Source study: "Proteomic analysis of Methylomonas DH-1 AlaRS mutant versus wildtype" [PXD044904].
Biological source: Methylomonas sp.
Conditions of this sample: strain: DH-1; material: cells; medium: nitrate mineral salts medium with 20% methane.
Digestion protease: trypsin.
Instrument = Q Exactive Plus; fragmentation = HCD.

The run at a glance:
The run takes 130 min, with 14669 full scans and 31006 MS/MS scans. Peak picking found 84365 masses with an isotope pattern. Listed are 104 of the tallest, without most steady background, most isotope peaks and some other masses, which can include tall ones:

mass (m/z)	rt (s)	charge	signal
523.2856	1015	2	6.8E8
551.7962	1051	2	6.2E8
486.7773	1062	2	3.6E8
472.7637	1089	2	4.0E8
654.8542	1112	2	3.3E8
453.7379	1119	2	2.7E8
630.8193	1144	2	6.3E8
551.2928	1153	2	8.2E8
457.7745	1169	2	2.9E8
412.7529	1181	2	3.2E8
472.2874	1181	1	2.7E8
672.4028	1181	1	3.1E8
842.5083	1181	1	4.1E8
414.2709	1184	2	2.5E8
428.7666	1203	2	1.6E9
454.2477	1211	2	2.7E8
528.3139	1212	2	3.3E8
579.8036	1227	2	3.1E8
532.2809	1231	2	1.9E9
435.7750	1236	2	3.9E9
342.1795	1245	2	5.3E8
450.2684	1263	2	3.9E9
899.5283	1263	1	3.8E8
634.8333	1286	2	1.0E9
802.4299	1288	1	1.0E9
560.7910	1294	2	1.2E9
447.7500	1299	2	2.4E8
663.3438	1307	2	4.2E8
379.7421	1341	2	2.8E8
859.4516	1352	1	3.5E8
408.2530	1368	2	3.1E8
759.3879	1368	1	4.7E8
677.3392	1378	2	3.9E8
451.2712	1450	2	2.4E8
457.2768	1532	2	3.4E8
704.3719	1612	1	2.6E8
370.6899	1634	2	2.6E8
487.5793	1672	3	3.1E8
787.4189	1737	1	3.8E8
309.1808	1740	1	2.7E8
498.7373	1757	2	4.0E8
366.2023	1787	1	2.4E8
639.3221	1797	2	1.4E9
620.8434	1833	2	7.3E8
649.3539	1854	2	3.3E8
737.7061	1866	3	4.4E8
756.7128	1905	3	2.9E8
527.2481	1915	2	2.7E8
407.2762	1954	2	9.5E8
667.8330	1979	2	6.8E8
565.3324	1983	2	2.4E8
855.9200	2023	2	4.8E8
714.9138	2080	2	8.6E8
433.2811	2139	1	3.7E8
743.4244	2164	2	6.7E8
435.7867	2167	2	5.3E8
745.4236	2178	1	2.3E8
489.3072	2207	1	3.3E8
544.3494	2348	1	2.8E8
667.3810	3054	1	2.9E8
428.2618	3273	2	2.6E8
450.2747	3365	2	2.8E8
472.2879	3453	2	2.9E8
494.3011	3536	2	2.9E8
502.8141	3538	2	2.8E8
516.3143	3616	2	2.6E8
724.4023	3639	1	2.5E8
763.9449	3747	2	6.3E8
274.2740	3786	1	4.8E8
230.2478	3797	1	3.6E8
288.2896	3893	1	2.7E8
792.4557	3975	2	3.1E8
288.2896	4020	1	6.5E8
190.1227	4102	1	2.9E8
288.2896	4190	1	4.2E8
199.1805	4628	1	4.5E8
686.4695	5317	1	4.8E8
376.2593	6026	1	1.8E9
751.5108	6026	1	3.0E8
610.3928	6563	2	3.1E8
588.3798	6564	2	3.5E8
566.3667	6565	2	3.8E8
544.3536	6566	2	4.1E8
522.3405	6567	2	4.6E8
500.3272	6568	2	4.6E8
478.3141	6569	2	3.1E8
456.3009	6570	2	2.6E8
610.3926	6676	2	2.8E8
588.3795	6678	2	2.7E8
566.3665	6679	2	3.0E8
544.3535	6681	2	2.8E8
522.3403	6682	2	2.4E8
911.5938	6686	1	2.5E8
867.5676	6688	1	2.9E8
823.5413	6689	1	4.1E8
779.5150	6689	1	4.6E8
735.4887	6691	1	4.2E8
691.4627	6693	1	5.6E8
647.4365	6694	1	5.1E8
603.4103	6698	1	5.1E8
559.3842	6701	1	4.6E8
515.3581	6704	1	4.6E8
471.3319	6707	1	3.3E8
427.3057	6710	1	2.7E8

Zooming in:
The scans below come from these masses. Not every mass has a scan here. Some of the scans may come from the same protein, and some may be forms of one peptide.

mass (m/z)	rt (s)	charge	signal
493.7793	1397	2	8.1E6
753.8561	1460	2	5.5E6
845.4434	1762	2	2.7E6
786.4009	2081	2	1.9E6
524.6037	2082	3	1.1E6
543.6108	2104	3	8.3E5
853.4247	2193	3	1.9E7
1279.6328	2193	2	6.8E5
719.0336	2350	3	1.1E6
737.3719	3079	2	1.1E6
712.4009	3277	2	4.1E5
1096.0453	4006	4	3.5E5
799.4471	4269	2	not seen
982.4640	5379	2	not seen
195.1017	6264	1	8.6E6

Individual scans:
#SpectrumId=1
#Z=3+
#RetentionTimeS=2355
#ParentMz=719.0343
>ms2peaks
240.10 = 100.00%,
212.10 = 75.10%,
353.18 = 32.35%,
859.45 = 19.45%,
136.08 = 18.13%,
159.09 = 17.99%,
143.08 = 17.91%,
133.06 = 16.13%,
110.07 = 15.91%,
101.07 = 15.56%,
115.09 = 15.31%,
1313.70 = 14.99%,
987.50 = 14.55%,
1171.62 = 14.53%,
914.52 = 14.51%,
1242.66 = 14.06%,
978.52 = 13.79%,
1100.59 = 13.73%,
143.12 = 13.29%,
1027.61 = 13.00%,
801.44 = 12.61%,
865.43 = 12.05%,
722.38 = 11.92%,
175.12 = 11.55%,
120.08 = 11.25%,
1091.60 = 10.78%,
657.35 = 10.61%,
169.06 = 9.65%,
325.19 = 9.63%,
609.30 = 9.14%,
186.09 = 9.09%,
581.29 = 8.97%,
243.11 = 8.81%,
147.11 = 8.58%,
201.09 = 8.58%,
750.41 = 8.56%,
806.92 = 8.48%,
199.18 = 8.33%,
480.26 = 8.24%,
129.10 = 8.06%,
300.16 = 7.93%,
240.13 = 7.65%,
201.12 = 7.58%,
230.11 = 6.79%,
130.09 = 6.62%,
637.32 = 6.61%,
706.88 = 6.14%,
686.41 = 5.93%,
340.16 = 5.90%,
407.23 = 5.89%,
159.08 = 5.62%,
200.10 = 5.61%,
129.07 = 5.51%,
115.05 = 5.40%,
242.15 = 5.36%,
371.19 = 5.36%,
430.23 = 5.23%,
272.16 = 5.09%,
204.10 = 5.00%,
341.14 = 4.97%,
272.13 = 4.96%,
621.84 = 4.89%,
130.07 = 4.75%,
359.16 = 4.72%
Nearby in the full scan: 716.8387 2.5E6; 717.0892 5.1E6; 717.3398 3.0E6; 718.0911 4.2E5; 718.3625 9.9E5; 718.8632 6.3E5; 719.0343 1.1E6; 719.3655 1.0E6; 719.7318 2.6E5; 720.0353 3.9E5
Sequence: AAGGQSAAEVAAALQHLEAAYR (0.99)
Ion assignments: internal SAA-18 (212.10) | y6-17(2+) (353.18) | y7 (859.45) | immonium Y (136.08) | b2 (143.08) | immonium H (110.07) | immonium Q (101.07) | a2 (115.09) | y12 (1313.70) | y8 (987.50) | y10 (1171.62) | y11 (1242.66) | y9 (1100.59) | b19-17(2+) (865.43) | y6 (722.38) | y1 (175.12) | y12(2+) (657.35) | y5 (609.30) | internal AGG (186.09) | internal GGQ (243.11) | y15(2+) (806.92) | y4 (480.26) | internal AEV (300.16) | internal SAA (230.11) | y13(2+) (706.88) | b3 (200.10) | internal VAA (242.15) | internal AAEV (371.19) | y7(2+) (430.23) | internal AAE (272.13) | y11(2+) (621.84) | internal SAAE (359.16)

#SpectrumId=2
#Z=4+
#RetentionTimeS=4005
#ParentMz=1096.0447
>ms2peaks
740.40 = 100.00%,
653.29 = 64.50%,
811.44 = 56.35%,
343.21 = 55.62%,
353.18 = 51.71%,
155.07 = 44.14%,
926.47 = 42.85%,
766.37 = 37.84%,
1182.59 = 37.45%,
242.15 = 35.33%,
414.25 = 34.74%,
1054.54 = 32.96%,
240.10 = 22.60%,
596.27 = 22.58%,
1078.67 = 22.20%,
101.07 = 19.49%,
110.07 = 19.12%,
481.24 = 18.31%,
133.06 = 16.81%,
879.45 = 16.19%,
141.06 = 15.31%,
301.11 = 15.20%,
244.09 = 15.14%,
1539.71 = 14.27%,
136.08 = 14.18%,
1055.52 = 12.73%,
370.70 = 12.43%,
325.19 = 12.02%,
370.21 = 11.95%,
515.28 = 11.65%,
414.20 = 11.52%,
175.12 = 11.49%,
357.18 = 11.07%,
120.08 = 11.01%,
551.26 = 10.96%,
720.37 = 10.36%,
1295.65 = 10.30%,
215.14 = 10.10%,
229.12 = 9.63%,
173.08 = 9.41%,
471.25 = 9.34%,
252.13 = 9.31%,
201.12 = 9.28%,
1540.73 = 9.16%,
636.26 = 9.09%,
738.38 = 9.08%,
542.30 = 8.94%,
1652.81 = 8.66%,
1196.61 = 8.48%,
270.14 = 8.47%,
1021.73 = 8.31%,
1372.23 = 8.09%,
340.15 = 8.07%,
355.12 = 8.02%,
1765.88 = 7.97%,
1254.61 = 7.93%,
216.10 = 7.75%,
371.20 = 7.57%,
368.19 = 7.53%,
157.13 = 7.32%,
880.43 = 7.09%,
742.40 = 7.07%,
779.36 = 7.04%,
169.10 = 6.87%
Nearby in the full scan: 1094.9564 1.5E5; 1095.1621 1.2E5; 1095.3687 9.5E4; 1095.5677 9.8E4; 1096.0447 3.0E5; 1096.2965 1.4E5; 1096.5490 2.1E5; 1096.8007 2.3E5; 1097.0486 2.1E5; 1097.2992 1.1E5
Sequence: [Gln->pyro-Glu]-QQLQDGILSQSQFDAQYQELQLALLDEIQQDAPTQAPAR (0.99)
Ion assignments: y7 (740.40) | b6 (653.29) | y8 (811.44) | y3 (343.21) | b3 (353.18) | y9 (926.47) | b7 (766.37) | y11 (1182.59) | internal QL (242.15) | y4 (414.25) | y10 (1054.54) | b2 (240.10) | b5 (596.27) | immonium Q (101.07) | b4 (481.24) | b8 (879.45) | internal QDG (301.11) | internal QD (244.09) | immonium Y (136.08) | y7(2+) (370.70) | a3 (325.19) | internal QLQ (370.21) | internal LQDG (414.20) | y1 (175.12) | internal LQD (357.18) | immonium F (120.08) | internal LD (229.12) | internal LLDE (471.25) | internal APT-18 (252.13) | internal LS (201.12) | b6-17 (636.26) | a7 (738.38) | y5 (542.30) | y15 (1652.81) | internal APT (270.14) | y16 (1765.88) | internal SQ (216.10) | internal QAPA (368.19) | internal AP (169.10)

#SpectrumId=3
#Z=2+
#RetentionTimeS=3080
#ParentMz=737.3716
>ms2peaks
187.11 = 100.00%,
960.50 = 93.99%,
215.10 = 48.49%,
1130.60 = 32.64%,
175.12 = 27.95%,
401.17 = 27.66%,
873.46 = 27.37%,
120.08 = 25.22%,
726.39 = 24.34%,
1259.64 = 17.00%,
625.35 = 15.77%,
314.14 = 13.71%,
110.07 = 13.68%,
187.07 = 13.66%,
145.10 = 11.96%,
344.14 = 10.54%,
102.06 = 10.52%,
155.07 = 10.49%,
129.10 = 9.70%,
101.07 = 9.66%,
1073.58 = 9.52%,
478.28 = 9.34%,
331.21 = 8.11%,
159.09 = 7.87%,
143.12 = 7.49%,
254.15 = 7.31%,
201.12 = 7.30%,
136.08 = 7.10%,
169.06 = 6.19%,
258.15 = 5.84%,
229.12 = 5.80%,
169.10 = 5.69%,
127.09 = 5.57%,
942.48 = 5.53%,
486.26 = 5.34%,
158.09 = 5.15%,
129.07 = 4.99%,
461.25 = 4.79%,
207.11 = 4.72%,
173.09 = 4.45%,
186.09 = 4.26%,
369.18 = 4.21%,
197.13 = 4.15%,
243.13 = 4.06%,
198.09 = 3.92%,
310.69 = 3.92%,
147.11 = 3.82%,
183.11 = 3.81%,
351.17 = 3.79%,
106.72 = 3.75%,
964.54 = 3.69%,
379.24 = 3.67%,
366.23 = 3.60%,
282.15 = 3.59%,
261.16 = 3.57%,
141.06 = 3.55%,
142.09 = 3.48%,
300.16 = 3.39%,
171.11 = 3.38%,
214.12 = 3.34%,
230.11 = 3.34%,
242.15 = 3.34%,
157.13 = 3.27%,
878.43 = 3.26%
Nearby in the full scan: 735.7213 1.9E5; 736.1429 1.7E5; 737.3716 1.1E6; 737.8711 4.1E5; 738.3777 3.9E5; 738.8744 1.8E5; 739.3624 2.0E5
Sequence: DVEGISFTFFGVR (0.99)
Ion assignments: a2 (187.11) | y8 (960.50) | b2 (215.10) | y10 (1130.60) | y1 (175.12) | b4 (401.17) | y7 (873.46) | immonium F (120.08) | y6 (726.39) | y11 (1259.64) | y5 (625.35) | internal EG (187.07) | b3 (344.14) | immonium E (102.06) | y9 (1073.58) | y4 (478.28) | y3 (331.21) | internal GI-28 (143.12) | internal IS (201.12) | internal EG-18 (169.06) | internal GIS (258.15) | internal VE (229.12) | y8-18 (942.48) | y1-17 (158.09) | y4-17 (461.25) | internal IS-18 (183.11) | internal EGI-18 (282.15) | internal EGI (300.16) | internal GI (171.11)

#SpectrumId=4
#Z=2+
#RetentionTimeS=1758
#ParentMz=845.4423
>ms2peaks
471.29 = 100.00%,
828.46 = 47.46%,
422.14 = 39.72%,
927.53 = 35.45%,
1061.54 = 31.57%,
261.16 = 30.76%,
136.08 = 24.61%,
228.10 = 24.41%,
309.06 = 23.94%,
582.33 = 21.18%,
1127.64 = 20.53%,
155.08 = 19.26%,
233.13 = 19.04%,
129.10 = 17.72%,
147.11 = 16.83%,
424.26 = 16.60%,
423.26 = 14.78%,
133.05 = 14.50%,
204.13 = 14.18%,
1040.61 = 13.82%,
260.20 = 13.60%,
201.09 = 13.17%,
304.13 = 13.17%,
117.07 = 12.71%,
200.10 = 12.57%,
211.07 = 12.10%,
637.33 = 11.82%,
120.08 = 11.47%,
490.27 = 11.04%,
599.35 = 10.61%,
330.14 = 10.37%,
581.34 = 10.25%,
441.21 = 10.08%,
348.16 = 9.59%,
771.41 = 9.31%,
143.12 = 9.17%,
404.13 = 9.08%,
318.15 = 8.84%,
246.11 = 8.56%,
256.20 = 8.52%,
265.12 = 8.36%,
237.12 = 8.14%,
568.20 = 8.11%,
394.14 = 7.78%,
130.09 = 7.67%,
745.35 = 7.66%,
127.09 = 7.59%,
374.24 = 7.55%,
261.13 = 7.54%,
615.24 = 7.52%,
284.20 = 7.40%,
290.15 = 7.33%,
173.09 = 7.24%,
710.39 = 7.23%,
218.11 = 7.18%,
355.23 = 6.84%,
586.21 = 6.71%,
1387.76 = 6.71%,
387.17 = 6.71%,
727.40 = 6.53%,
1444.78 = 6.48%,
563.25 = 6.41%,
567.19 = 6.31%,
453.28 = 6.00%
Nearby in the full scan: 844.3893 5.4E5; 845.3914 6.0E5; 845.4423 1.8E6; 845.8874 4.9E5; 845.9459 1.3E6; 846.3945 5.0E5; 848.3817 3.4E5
Sequence: [Carbamidomethyl]-STGPYSLVTQQPLGGK (0.70) / none of these (0.30)
Ion assignments: y5 (471.29) | y8 (828.46) | y9 (927.53) | y3 (261.16) | immonium Y (136.08) | b2-18 (228.10) | y6-17 (582.33) | y11 (1127.64) | y1 (147.11) | y2 (204.13) | y10 (1040.61) | a1 (117.07) | y6 (599.35) | internal PYS-18 (330.14) | internal PYS (348.16) | internal GPY (318.15) | b2 (246.11) | y1-17 (130.09) | b7-18 (745.35) | y4 (374.24) | a2 (218.11) | y13 (1387.76) | y14 (1444.78) | b5 (563.25)

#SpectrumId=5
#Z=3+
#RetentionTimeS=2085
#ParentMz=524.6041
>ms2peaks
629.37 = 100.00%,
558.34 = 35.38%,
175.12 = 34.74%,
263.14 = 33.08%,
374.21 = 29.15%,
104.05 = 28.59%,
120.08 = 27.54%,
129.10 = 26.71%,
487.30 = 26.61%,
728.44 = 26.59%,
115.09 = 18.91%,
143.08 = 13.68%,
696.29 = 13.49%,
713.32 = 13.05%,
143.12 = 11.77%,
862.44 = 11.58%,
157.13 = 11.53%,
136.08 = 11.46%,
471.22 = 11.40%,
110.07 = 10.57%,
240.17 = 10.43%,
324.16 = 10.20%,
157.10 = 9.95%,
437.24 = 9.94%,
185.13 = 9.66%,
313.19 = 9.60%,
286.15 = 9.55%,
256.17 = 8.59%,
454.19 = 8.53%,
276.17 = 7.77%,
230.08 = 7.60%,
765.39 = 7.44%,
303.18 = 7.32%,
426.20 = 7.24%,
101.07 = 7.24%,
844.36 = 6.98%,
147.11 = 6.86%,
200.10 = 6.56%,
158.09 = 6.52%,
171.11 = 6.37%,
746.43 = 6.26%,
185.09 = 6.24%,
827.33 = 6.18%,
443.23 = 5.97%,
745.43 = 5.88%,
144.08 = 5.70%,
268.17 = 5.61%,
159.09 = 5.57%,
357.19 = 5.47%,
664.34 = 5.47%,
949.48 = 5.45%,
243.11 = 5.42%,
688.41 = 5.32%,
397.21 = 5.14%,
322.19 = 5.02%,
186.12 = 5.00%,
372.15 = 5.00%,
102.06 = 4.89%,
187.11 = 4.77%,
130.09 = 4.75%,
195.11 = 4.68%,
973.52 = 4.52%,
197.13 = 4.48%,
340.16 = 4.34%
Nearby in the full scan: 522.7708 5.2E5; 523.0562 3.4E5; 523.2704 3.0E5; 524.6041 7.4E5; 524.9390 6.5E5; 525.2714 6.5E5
Sequence: AADNVQNMVAALAQR (0.99)
Ion assignments: y6 (629.37) | y5 (558.34) | y1 (175.12) | y3 (374.21) | immonium M (104.05) | y4 (487.30) | y7 (728.44) | a2 (115.09) | b2 (143.08) | b7-17 (696.29) | b7 (713.32) | internal VA-28 (143.12) | internal AL-28 (157.13) | b5 (471.22) | internal AL (185.13) | internal LAQ (313.19) | y2-17 (286.15) | internal AAL (256.17) | b5-17 (454.19) | internal DN (230.08) | y2 (303.18) | immonium Q (101.07) | b8 (844.36) | internal AQ (200.10) | y1-17 (158.09) | internal VA (171.11) | b8-17 (827.33) | a5 (443.23) | internal QN (243.11) | b4 (372.15) | y9 (973.52)

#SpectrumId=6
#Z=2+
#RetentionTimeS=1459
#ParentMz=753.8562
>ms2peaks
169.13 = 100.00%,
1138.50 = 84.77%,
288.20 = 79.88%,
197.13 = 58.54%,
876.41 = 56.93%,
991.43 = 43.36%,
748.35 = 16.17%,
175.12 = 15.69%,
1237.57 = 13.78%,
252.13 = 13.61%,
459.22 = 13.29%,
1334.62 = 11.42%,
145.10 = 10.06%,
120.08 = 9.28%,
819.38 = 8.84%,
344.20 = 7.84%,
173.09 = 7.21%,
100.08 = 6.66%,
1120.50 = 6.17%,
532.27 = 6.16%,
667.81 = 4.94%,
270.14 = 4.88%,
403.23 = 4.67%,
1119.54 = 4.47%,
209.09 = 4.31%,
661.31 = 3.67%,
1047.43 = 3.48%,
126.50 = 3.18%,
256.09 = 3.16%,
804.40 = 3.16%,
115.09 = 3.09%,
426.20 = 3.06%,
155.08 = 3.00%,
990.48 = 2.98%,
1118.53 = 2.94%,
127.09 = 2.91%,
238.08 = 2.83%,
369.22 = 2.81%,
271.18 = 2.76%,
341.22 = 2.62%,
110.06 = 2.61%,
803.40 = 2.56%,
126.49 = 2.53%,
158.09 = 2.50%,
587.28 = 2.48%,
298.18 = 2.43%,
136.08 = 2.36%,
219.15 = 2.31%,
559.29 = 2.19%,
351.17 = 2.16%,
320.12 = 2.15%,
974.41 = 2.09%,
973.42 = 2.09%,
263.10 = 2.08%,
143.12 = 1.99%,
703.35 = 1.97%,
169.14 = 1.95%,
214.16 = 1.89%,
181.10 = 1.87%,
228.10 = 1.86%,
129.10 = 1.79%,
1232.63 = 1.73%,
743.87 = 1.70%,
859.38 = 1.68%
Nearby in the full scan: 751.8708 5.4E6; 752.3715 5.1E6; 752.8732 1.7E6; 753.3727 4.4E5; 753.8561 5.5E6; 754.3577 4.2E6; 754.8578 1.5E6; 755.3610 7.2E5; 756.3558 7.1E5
Sequence: ATPVFDGASEEDIR (0.99)
Ion assignments: internal PV-28 (169.13) | y10 (1138.50) | y2 (288.20) | internal PV (197.13) | y8 (876.41) | y9 (991.43) | y6 (748.35) | y1 (175.12) | y11 (1237.57) | b3-18 (252.13) | internal PVFD (459.22) | y12 (1334.62) | a2 (145.10) | immonium F (120.08) | y7 (819.38) | internal PVF (344.20) | b2 (173.09) | y10-18 (1120.50) | y4 (532.27) | y12(2+) (667.81) | b3 (270.14) | y3 (403.23) | y5 (661.31) | b2-18 (155.08) | b4 (369.22) | y2-17 (271.18) | a4 (341.22) | y1-17 (158.09) | internal PVFDGA (587.28) | internal TPV (298.18) | internal FDG (320.12) | y9-17 (974.41) | y9-18 (973.42) | internal FD (263.10) | y8-17 (859.38)

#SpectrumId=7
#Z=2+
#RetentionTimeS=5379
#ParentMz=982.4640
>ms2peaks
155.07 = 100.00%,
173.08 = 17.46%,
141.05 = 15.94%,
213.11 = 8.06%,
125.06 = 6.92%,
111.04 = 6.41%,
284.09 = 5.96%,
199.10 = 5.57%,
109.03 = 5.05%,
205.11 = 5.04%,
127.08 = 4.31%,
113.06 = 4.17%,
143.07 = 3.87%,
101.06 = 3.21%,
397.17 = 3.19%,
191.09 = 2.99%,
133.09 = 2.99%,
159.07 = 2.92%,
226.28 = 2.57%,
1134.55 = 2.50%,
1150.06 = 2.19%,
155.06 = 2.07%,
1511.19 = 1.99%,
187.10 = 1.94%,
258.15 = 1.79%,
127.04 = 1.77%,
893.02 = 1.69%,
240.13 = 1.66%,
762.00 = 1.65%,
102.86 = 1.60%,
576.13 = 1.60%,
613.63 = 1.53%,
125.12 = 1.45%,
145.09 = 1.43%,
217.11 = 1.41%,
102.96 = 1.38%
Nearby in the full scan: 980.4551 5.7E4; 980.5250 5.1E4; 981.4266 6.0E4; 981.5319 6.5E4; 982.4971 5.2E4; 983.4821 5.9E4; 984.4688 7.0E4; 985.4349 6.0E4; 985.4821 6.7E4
Sequence: no reliable match

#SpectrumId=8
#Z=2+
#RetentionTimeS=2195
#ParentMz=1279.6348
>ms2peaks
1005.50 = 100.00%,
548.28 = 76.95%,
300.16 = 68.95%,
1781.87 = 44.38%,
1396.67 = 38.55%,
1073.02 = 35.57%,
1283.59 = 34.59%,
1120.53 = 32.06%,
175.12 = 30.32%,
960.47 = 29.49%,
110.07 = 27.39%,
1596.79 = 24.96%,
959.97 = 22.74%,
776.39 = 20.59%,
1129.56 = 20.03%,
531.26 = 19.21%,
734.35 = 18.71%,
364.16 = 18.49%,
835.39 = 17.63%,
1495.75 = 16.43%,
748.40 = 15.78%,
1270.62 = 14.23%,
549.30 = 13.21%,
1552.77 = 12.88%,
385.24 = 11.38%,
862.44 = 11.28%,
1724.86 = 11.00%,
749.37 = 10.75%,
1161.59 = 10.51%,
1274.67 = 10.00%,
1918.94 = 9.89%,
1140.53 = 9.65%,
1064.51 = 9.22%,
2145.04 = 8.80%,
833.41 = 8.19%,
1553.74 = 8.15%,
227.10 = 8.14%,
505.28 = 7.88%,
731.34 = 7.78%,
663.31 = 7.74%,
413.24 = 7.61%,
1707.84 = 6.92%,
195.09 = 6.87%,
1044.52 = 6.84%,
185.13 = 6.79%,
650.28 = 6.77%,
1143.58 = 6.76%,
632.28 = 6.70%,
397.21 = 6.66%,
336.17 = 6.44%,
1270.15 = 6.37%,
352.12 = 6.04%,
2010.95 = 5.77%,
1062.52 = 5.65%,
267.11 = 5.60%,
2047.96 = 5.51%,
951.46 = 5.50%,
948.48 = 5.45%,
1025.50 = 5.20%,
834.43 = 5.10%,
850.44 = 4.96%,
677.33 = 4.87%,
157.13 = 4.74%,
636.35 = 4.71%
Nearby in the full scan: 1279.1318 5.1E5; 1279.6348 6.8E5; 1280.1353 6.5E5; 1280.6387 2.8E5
Sequence: LADLPEHGQTVLYDGLTGEPFER via the M+1 peak (0.99)
Ion assignments: y9 (1005.50) | y4 (548.28) | b3 (300.16) | y16 (1781.87) | y12 (1396.67) | y19(2+) (1073.02) | y11 (1283.59) | y10 (1120.53) | y1 (175.12) | y17(2+)+i (960.47) | immonium H (110.07) | y14 (1596.79) | y17(2+) (959.97) | b7 (776.39) | y20(2+) (1129.56) | y4-17 (531.26) | y6 (734.35) | internal PEH (364.16) | y7 (835.39) | y13 (1495.75) | a7 (748.40) | prec-17(2+) (1270.62) | b14 (1552.77) | a4 (385.24) | y15 (1724.86) | b11 (1161.59) | b12 (1274.67) | y17 (1918.94) | y19-17(2+) (1064.51) | y19 (2145.04) | b8 (833.41) | internal PE (227.10) | b4 (413.24) | internal HG (195.09) | b10-18 (1044.52) | b2 (185.13) | b11-18 (1143.58) | internal ADLP (397.21) | b10 (1062.52) | internal EH (267.11) | y18 (2047.96) | y17-17(2+) (951.46) | y8 (948.48) | a2 (157.13)

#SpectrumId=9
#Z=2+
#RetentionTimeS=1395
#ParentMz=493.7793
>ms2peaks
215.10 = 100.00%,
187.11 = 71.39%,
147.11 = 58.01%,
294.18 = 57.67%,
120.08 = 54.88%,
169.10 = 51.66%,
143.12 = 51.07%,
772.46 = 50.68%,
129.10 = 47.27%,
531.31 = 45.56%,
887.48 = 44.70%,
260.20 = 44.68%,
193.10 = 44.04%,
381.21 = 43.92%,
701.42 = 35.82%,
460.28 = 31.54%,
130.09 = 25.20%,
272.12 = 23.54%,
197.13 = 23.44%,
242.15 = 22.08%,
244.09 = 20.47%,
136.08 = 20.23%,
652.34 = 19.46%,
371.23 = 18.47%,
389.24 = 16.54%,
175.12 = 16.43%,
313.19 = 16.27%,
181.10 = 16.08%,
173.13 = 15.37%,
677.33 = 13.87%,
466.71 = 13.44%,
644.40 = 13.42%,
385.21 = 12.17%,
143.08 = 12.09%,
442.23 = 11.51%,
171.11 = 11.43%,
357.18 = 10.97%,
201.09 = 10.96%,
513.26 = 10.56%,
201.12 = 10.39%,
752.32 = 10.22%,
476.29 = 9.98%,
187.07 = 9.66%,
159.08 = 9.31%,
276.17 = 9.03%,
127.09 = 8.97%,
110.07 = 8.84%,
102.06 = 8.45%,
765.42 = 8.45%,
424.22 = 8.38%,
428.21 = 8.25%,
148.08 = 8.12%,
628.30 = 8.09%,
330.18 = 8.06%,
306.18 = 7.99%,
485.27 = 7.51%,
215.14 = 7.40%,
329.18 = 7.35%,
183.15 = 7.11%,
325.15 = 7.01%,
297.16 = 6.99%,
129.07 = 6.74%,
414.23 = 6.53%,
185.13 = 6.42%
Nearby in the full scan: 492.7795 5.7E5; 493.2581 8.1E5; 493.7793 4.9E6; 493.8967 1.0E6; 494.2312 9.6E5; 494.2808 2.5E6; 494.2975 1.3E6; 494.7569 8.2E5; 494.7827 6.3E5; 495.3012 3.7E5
Sequence: VDAGLAAELK (0.99)
Ion assignments: b2 (215.10) | a2 (187.11) | y1 (147.11) | internal GL-28 (143.12) | y8 (772.46) | y1-18 (129.10) | y5 (531.31) | y9 (887.48) | y2 (260.20) | y7 (701.42) | y4 (460.28) | y1-17 (130.09) | internal AAE (272.12) | internal AGL (242.15) | internal DAG (244.09) | y3-18 (371.23) | y3 (389.24) | internal AGLA (313.19) | y6 (644.40) | internal LAAE (385.21) | internal AA (143.08) | internal GL (171.11) | internal DAGL (357.18) | internal AE (201.09) | internal DA (187.07) | internal DA-28 (159.08) | immonium E (102.06) | b4-18 (325.15) | internal AG (129.07) | internal LA (185.13)

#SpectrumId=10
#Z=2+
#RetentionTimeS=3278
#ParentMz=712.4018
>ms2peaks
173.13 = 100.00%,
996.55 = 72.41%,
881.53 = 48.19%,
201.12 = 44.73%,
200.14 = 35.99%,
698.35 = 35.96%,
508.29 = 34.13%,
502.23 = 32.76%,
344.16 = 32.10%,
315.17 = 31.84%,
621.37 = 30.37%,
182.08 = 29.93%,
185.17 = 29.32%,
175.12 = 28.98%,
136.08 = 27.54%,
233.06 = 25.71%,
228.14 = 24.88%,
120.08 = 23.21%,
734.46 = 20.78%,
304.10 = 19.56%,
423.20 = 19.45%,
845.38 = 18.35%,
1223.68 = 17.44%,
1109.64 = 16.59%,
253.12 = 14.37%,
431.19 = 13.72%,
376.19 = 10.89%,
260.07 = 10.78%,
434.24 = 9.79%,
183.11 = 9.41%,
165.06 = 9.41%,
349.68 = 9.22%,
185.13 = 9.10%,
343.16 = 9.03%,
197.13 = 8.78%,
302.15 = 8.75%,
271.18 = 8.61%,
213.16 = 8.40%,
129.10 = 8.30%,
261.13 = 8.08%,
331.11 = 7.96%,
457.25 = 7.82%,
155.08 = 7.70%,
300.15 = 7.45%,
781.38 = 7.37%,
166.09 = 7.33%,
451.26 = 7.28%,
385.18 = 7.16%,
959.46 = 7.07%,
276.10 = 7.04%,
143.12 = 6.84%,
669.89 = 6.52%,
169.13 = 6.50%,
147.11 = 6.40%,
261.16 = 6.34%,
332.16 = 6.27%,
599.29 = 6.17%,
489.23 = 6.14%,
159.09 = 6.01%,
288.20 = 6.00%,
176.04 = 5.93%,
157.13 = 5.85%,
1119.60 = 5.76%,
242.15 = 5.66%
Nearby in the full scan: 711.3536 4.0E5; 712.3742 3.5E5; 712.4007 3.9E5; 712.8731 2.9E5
Sequence: SLNIDFLLGYLR (0.99)
Ion assignments: a2 (173.13) | y8 (996.55) | y7 (881.53) | b2 (201.12) | internal LN-28 (200.14) | y4 (508.29) | b3 (315.17) | y5 (621.37) | y1 (175.12) | immonium Y (136.08) | internal LN (228.14) | immonium F (120.08) | y6 (734.46) | y10 (1223.68) | y9 (1109.64) | internal IDF (376.19) | y3-17 (434.24) | b2-18 (183.11) | internal NID (343.16) | y2-17 (271.18) | y3 (451.26) | internal FL (261.16) | y2 (288.20)

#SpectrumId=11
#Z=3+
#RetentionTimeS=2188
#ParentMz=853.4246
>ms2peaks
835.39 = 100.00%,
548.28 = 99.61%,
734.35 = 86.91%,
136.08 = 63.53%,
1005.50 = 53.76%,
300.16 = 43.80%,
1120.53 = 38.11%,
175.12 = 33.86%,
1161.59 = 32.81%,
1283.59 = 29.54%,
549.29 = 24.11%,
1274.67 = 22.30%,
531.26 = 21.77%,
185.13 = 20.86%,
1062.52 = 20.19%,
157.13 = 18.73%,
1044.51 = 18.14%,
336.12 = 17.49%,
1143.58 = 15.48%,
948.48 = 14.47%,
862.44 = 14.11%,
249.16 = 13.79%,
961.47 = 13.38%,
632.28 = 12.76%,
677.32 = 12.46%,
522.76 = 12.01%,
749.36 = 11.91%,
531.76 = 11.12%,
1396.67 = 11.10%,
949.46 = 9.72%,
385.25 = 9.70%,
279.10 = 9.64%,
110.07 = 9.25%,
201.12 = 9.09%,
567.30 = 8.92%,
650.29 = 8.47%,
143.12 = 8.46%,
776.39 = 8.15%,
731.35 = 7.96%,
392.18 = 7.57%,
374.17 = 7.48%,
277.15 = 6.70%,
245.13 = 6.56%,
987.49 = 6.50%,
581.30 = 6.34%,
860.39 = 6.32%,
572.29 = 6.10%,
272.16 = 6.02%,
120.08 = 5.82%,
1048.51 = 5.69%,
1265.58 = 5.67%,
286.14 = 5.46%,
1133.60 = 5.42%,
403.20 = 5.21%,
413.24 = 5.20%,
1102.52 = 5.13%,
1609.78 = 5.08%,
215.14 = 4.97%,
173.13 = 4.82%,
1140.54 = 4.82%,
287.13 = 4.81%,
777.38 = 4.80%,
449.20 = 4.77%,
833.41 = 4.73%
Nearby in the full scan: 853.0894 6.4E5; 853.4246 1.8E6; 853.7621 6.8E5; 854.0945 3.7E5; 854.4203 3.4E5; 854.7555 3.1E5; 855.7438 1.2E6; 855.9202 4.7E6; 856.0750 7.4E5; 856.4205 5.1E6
Sequence: LADLPEHGQTVLYDGLTGEPFER via the M+1 peak (0.99)
Ion assignments: y7 (835.39) | y4 (548.28) | y6 (734.35) | immonium Y (136.08) | y9 (1005.50) | b3 (300.16) | y10 (1120.53) | y1 (175.12) | b11 (1161.59) | y11 (1283.59) | b12 (1274.67) | y4-17 (531.26) | b2 (185.13) | b10 (1062.52) | a2 (157.13) | b10-18 (1044.51) | internal YDG (336.12) | b11-18 (1143.58) | y8 (948.48) | internal LY-28 (249.16) | b9 (961.47) | y5 (677.32) | b10-18(2+) (522.76) | b10(2+) (531.76) | y12 (1396.67) | a4 (385.25) | internal YD (279.10) | immonium H (110.07) | internal TV (201.12) | internal PEHGQT (650.29) | b7 (776.39) | internal LYD (392.18) | internal EPF (374.17) | internal LY (277.15) | internal PF (245.13) | y9-18 (987.49) | b11(2+) (581.30) | b11-18(2+) (572.29) | a3 (272.16) | immonium F (120.08) | y11-18 (1265.58) | internal DGL (286.14) | a11 (1133.60) | b4 (413.24) | y10-18 (1102.52) | b15 (1609.78) | internal LT (215.14) | internal TV-28 (173.13) | y2-17 (287.13) | internal LYDG (449.20) | b8 (833.41)

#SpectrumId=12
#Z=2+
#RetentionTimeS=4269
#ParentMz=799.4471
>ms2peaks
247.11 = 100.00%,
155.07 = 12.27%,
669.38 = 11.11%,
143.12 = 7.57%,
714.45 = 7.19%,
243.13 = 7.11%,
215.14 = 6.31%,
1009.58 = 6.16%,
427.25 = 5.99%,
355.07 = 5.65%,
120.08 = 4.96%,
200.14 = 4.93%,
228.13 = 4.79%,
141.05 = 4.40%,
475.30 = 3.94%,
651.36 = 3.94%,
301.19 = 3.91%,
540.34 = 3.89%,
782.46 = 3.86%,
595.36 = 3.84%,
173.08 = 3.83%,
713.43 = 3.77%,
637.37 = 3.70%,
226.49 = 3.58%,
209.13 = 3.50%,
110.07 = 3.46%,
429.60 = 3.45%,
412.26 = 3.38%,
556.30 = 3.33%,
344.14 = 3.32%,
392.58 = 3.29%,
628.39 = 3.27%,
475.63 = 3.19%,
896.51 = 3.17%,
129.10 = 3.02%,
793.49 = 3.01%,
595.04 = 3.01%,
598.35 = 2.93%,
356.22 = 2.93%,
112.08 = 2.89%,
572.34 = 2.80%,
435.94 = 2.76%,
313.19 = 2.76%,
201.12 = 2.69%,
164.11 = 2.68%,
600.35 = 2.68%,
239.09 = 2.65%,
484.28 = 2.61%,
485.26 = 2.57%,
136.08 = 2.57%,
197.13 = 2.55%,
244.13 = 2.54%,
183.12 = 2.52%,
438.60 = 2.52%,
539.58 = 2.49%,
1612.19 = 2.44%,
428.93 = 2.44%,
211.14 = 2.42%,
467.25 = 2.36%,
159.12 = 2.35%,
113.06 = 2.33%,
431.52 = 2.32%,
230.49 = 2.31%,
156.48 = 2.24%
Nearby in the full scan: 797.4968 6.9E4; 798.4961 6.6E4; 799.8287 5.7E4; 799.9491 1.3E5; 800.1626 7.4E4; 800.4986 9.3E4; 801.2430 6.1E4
Sequence: EILELALNLVSGVPM (0.99)
Ion assignments: y2 (247.11) | b6 (669.38) | b2 (243.13) | a2 (215.14) | b9 (1009.58) | internal LELA (427.25) | internal LN-28 (200.14) | internal LN (228.13) | b6-18 (651.36) | b7 (782.46) | internal LALN (412.26) | b8 (896.51) | b5 (598.35) | b3 (356.22) | b4 (485.26) | internal VP (197.13) | b4-18 (467.25)

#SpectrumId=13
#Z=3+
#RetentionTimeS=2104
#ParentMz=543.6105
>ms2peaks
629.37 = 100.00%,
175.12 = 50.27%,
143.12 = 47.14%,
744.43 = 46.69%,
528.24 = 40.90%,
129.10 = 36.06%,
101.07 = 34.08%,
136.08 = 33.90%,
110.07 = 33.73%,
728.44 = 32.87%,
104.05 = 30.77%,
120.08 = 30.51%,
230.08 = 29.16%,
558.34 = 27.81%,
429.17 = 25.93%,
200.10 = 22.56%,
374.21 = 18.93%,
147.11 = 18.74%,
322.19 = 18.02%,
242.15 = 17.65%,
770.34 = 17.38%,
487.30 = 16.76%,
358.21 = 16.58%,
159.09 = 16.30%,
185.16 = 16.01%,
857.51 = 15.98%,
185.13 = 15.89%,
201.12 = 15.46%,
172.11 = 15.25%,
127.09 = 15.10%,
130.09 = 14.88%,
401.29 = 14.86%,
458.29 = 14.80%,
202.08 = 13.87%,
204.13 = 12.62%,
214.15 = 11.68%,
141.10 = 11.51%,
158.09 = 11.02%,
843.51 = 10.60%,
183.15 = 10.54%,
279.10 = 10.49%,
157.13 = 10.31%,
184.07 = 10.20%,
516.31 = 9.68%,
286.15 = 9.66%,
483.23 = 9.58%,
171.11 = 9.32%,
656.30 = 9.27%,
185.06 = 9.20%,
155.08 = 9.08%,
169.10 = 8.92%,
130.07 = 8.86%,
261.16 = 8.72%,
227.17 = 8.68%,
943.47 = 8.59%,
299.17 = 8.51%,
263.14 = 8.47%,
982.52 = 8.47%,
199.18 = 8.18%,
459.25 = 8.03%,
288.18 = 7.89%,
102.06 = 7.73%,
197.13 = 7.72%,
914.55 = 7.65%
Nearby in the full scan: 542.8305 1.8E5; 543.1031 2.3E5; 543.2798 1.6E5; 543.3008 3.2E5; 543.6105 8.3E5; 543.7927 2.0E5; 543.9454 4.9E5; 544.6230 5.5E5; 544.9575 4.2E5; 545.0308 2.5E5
Relative to scan 5, this peptide measures about 57.02 Da heavier. Shared peaks include scan 5's y1, y3, y4, y5, y6 and y7. Shifted by that mass: that scan's b2 to 200.10, b4 to 429.17, b5 to 528.24, b7 to 770.34.
Sequence: [Carbamidomethyl]-AADNVQNMVAALAQR (0.75) / none of these (0.25)
Ion assignments: y6 (629.37) | y1 (175.12) | b5 (528.24) | a1 (101.07) | y7 (728.44) | immonium M (104.05) | y5 (558.34) | b4 (429.17) | b2 (200.10) | y3 (374.21) | internal VAA (242.15) | b7 (770.34) | y4 (487.30) | a2 (172.11) | y1-17 (158.09) | y2-17 (286.15) | b6 (656.30)

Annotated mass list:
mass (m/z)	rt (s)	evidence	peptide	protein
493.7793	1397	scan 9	VDAGLAAELK	C-type cytochrome biogenesis protein CcmI (A0A177N5H8)
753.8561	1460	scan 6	ATPVFDGASEEDIR	rpoB
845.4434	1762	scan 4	[Carbamidomethyl]-STGPYSLVTQQPLGGK (uncertain)	rpoB, if the peptide is right
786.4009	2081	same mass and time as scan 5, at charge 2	AADNVQNMVAALAQR	C-type cytochrome biogenesis protein CcmI (A0A177N5H8)
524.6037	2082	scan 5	AADNVQNMVAALAQR	C-type cytochrome biogenesis protein CcmI (A0A177N5H8)
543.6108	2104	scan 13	[Carbamidomethyl]-AADNVQNMVAALAQR (uncertain)	C-type cytochrome biogenesis protein CcmI (A0A177N5H8), if the peptide is right
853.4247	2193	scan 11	LADLPEHGQTVLYDGLTGEPFER via the M+1 peak	rpoB
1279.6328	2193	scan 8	LADLPEHGQTVLYDGLTGEPFER via the M+1 peak	rpoB
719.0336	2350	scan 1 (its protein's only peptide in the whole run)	AAGGQSAAEVAAALQHLEAAYR	Serine/threonine protein kinase (A0A177NPS9) (rests on one peptide)
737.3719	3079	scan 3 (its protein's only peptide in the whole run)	DVEGISFTFFGVR	PhoH-like protein (A0ABY2CQA8) (rests on one peptide)
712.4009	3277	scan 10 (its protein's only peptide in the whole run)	SLNIDFLLGYLR	ATP-dependent helicase (A0A291IL05) (rests on one peptide)
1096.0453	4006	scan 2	[Gln->pyro-Glu]-QQLQDGILSQSQFDAQYQELQLALLDEIQQDAPTQAPAR	C-type cytochrome biogenesis protein CcmI (A0A177N5H8)
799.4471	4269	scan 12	EILELALNLVSGVPM	rpoB
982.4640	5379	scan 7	unknown	-
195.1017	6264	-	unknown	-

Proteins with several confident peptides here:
- Scans 2, 5 and 9: 3 peptides of C-type cytochrome biogenesis protein CcmI (A1507_17060, A0A177N5H8, Methylomonas koyamae). These scans cover residues 52-90, 134-148 and 294-303 of its 404 residues. Scan 13 may belong here too.
- Scans 6, 8, 11 and 12: 3 peptides of DNA-directed RNA polymerase subunit beta (rpoB, A0A177NUF9, Methylomonas koyamae). These scans cover residues 1184-1212 and 1217-1239 of its 1358 residues. Scan 4 may belong here too.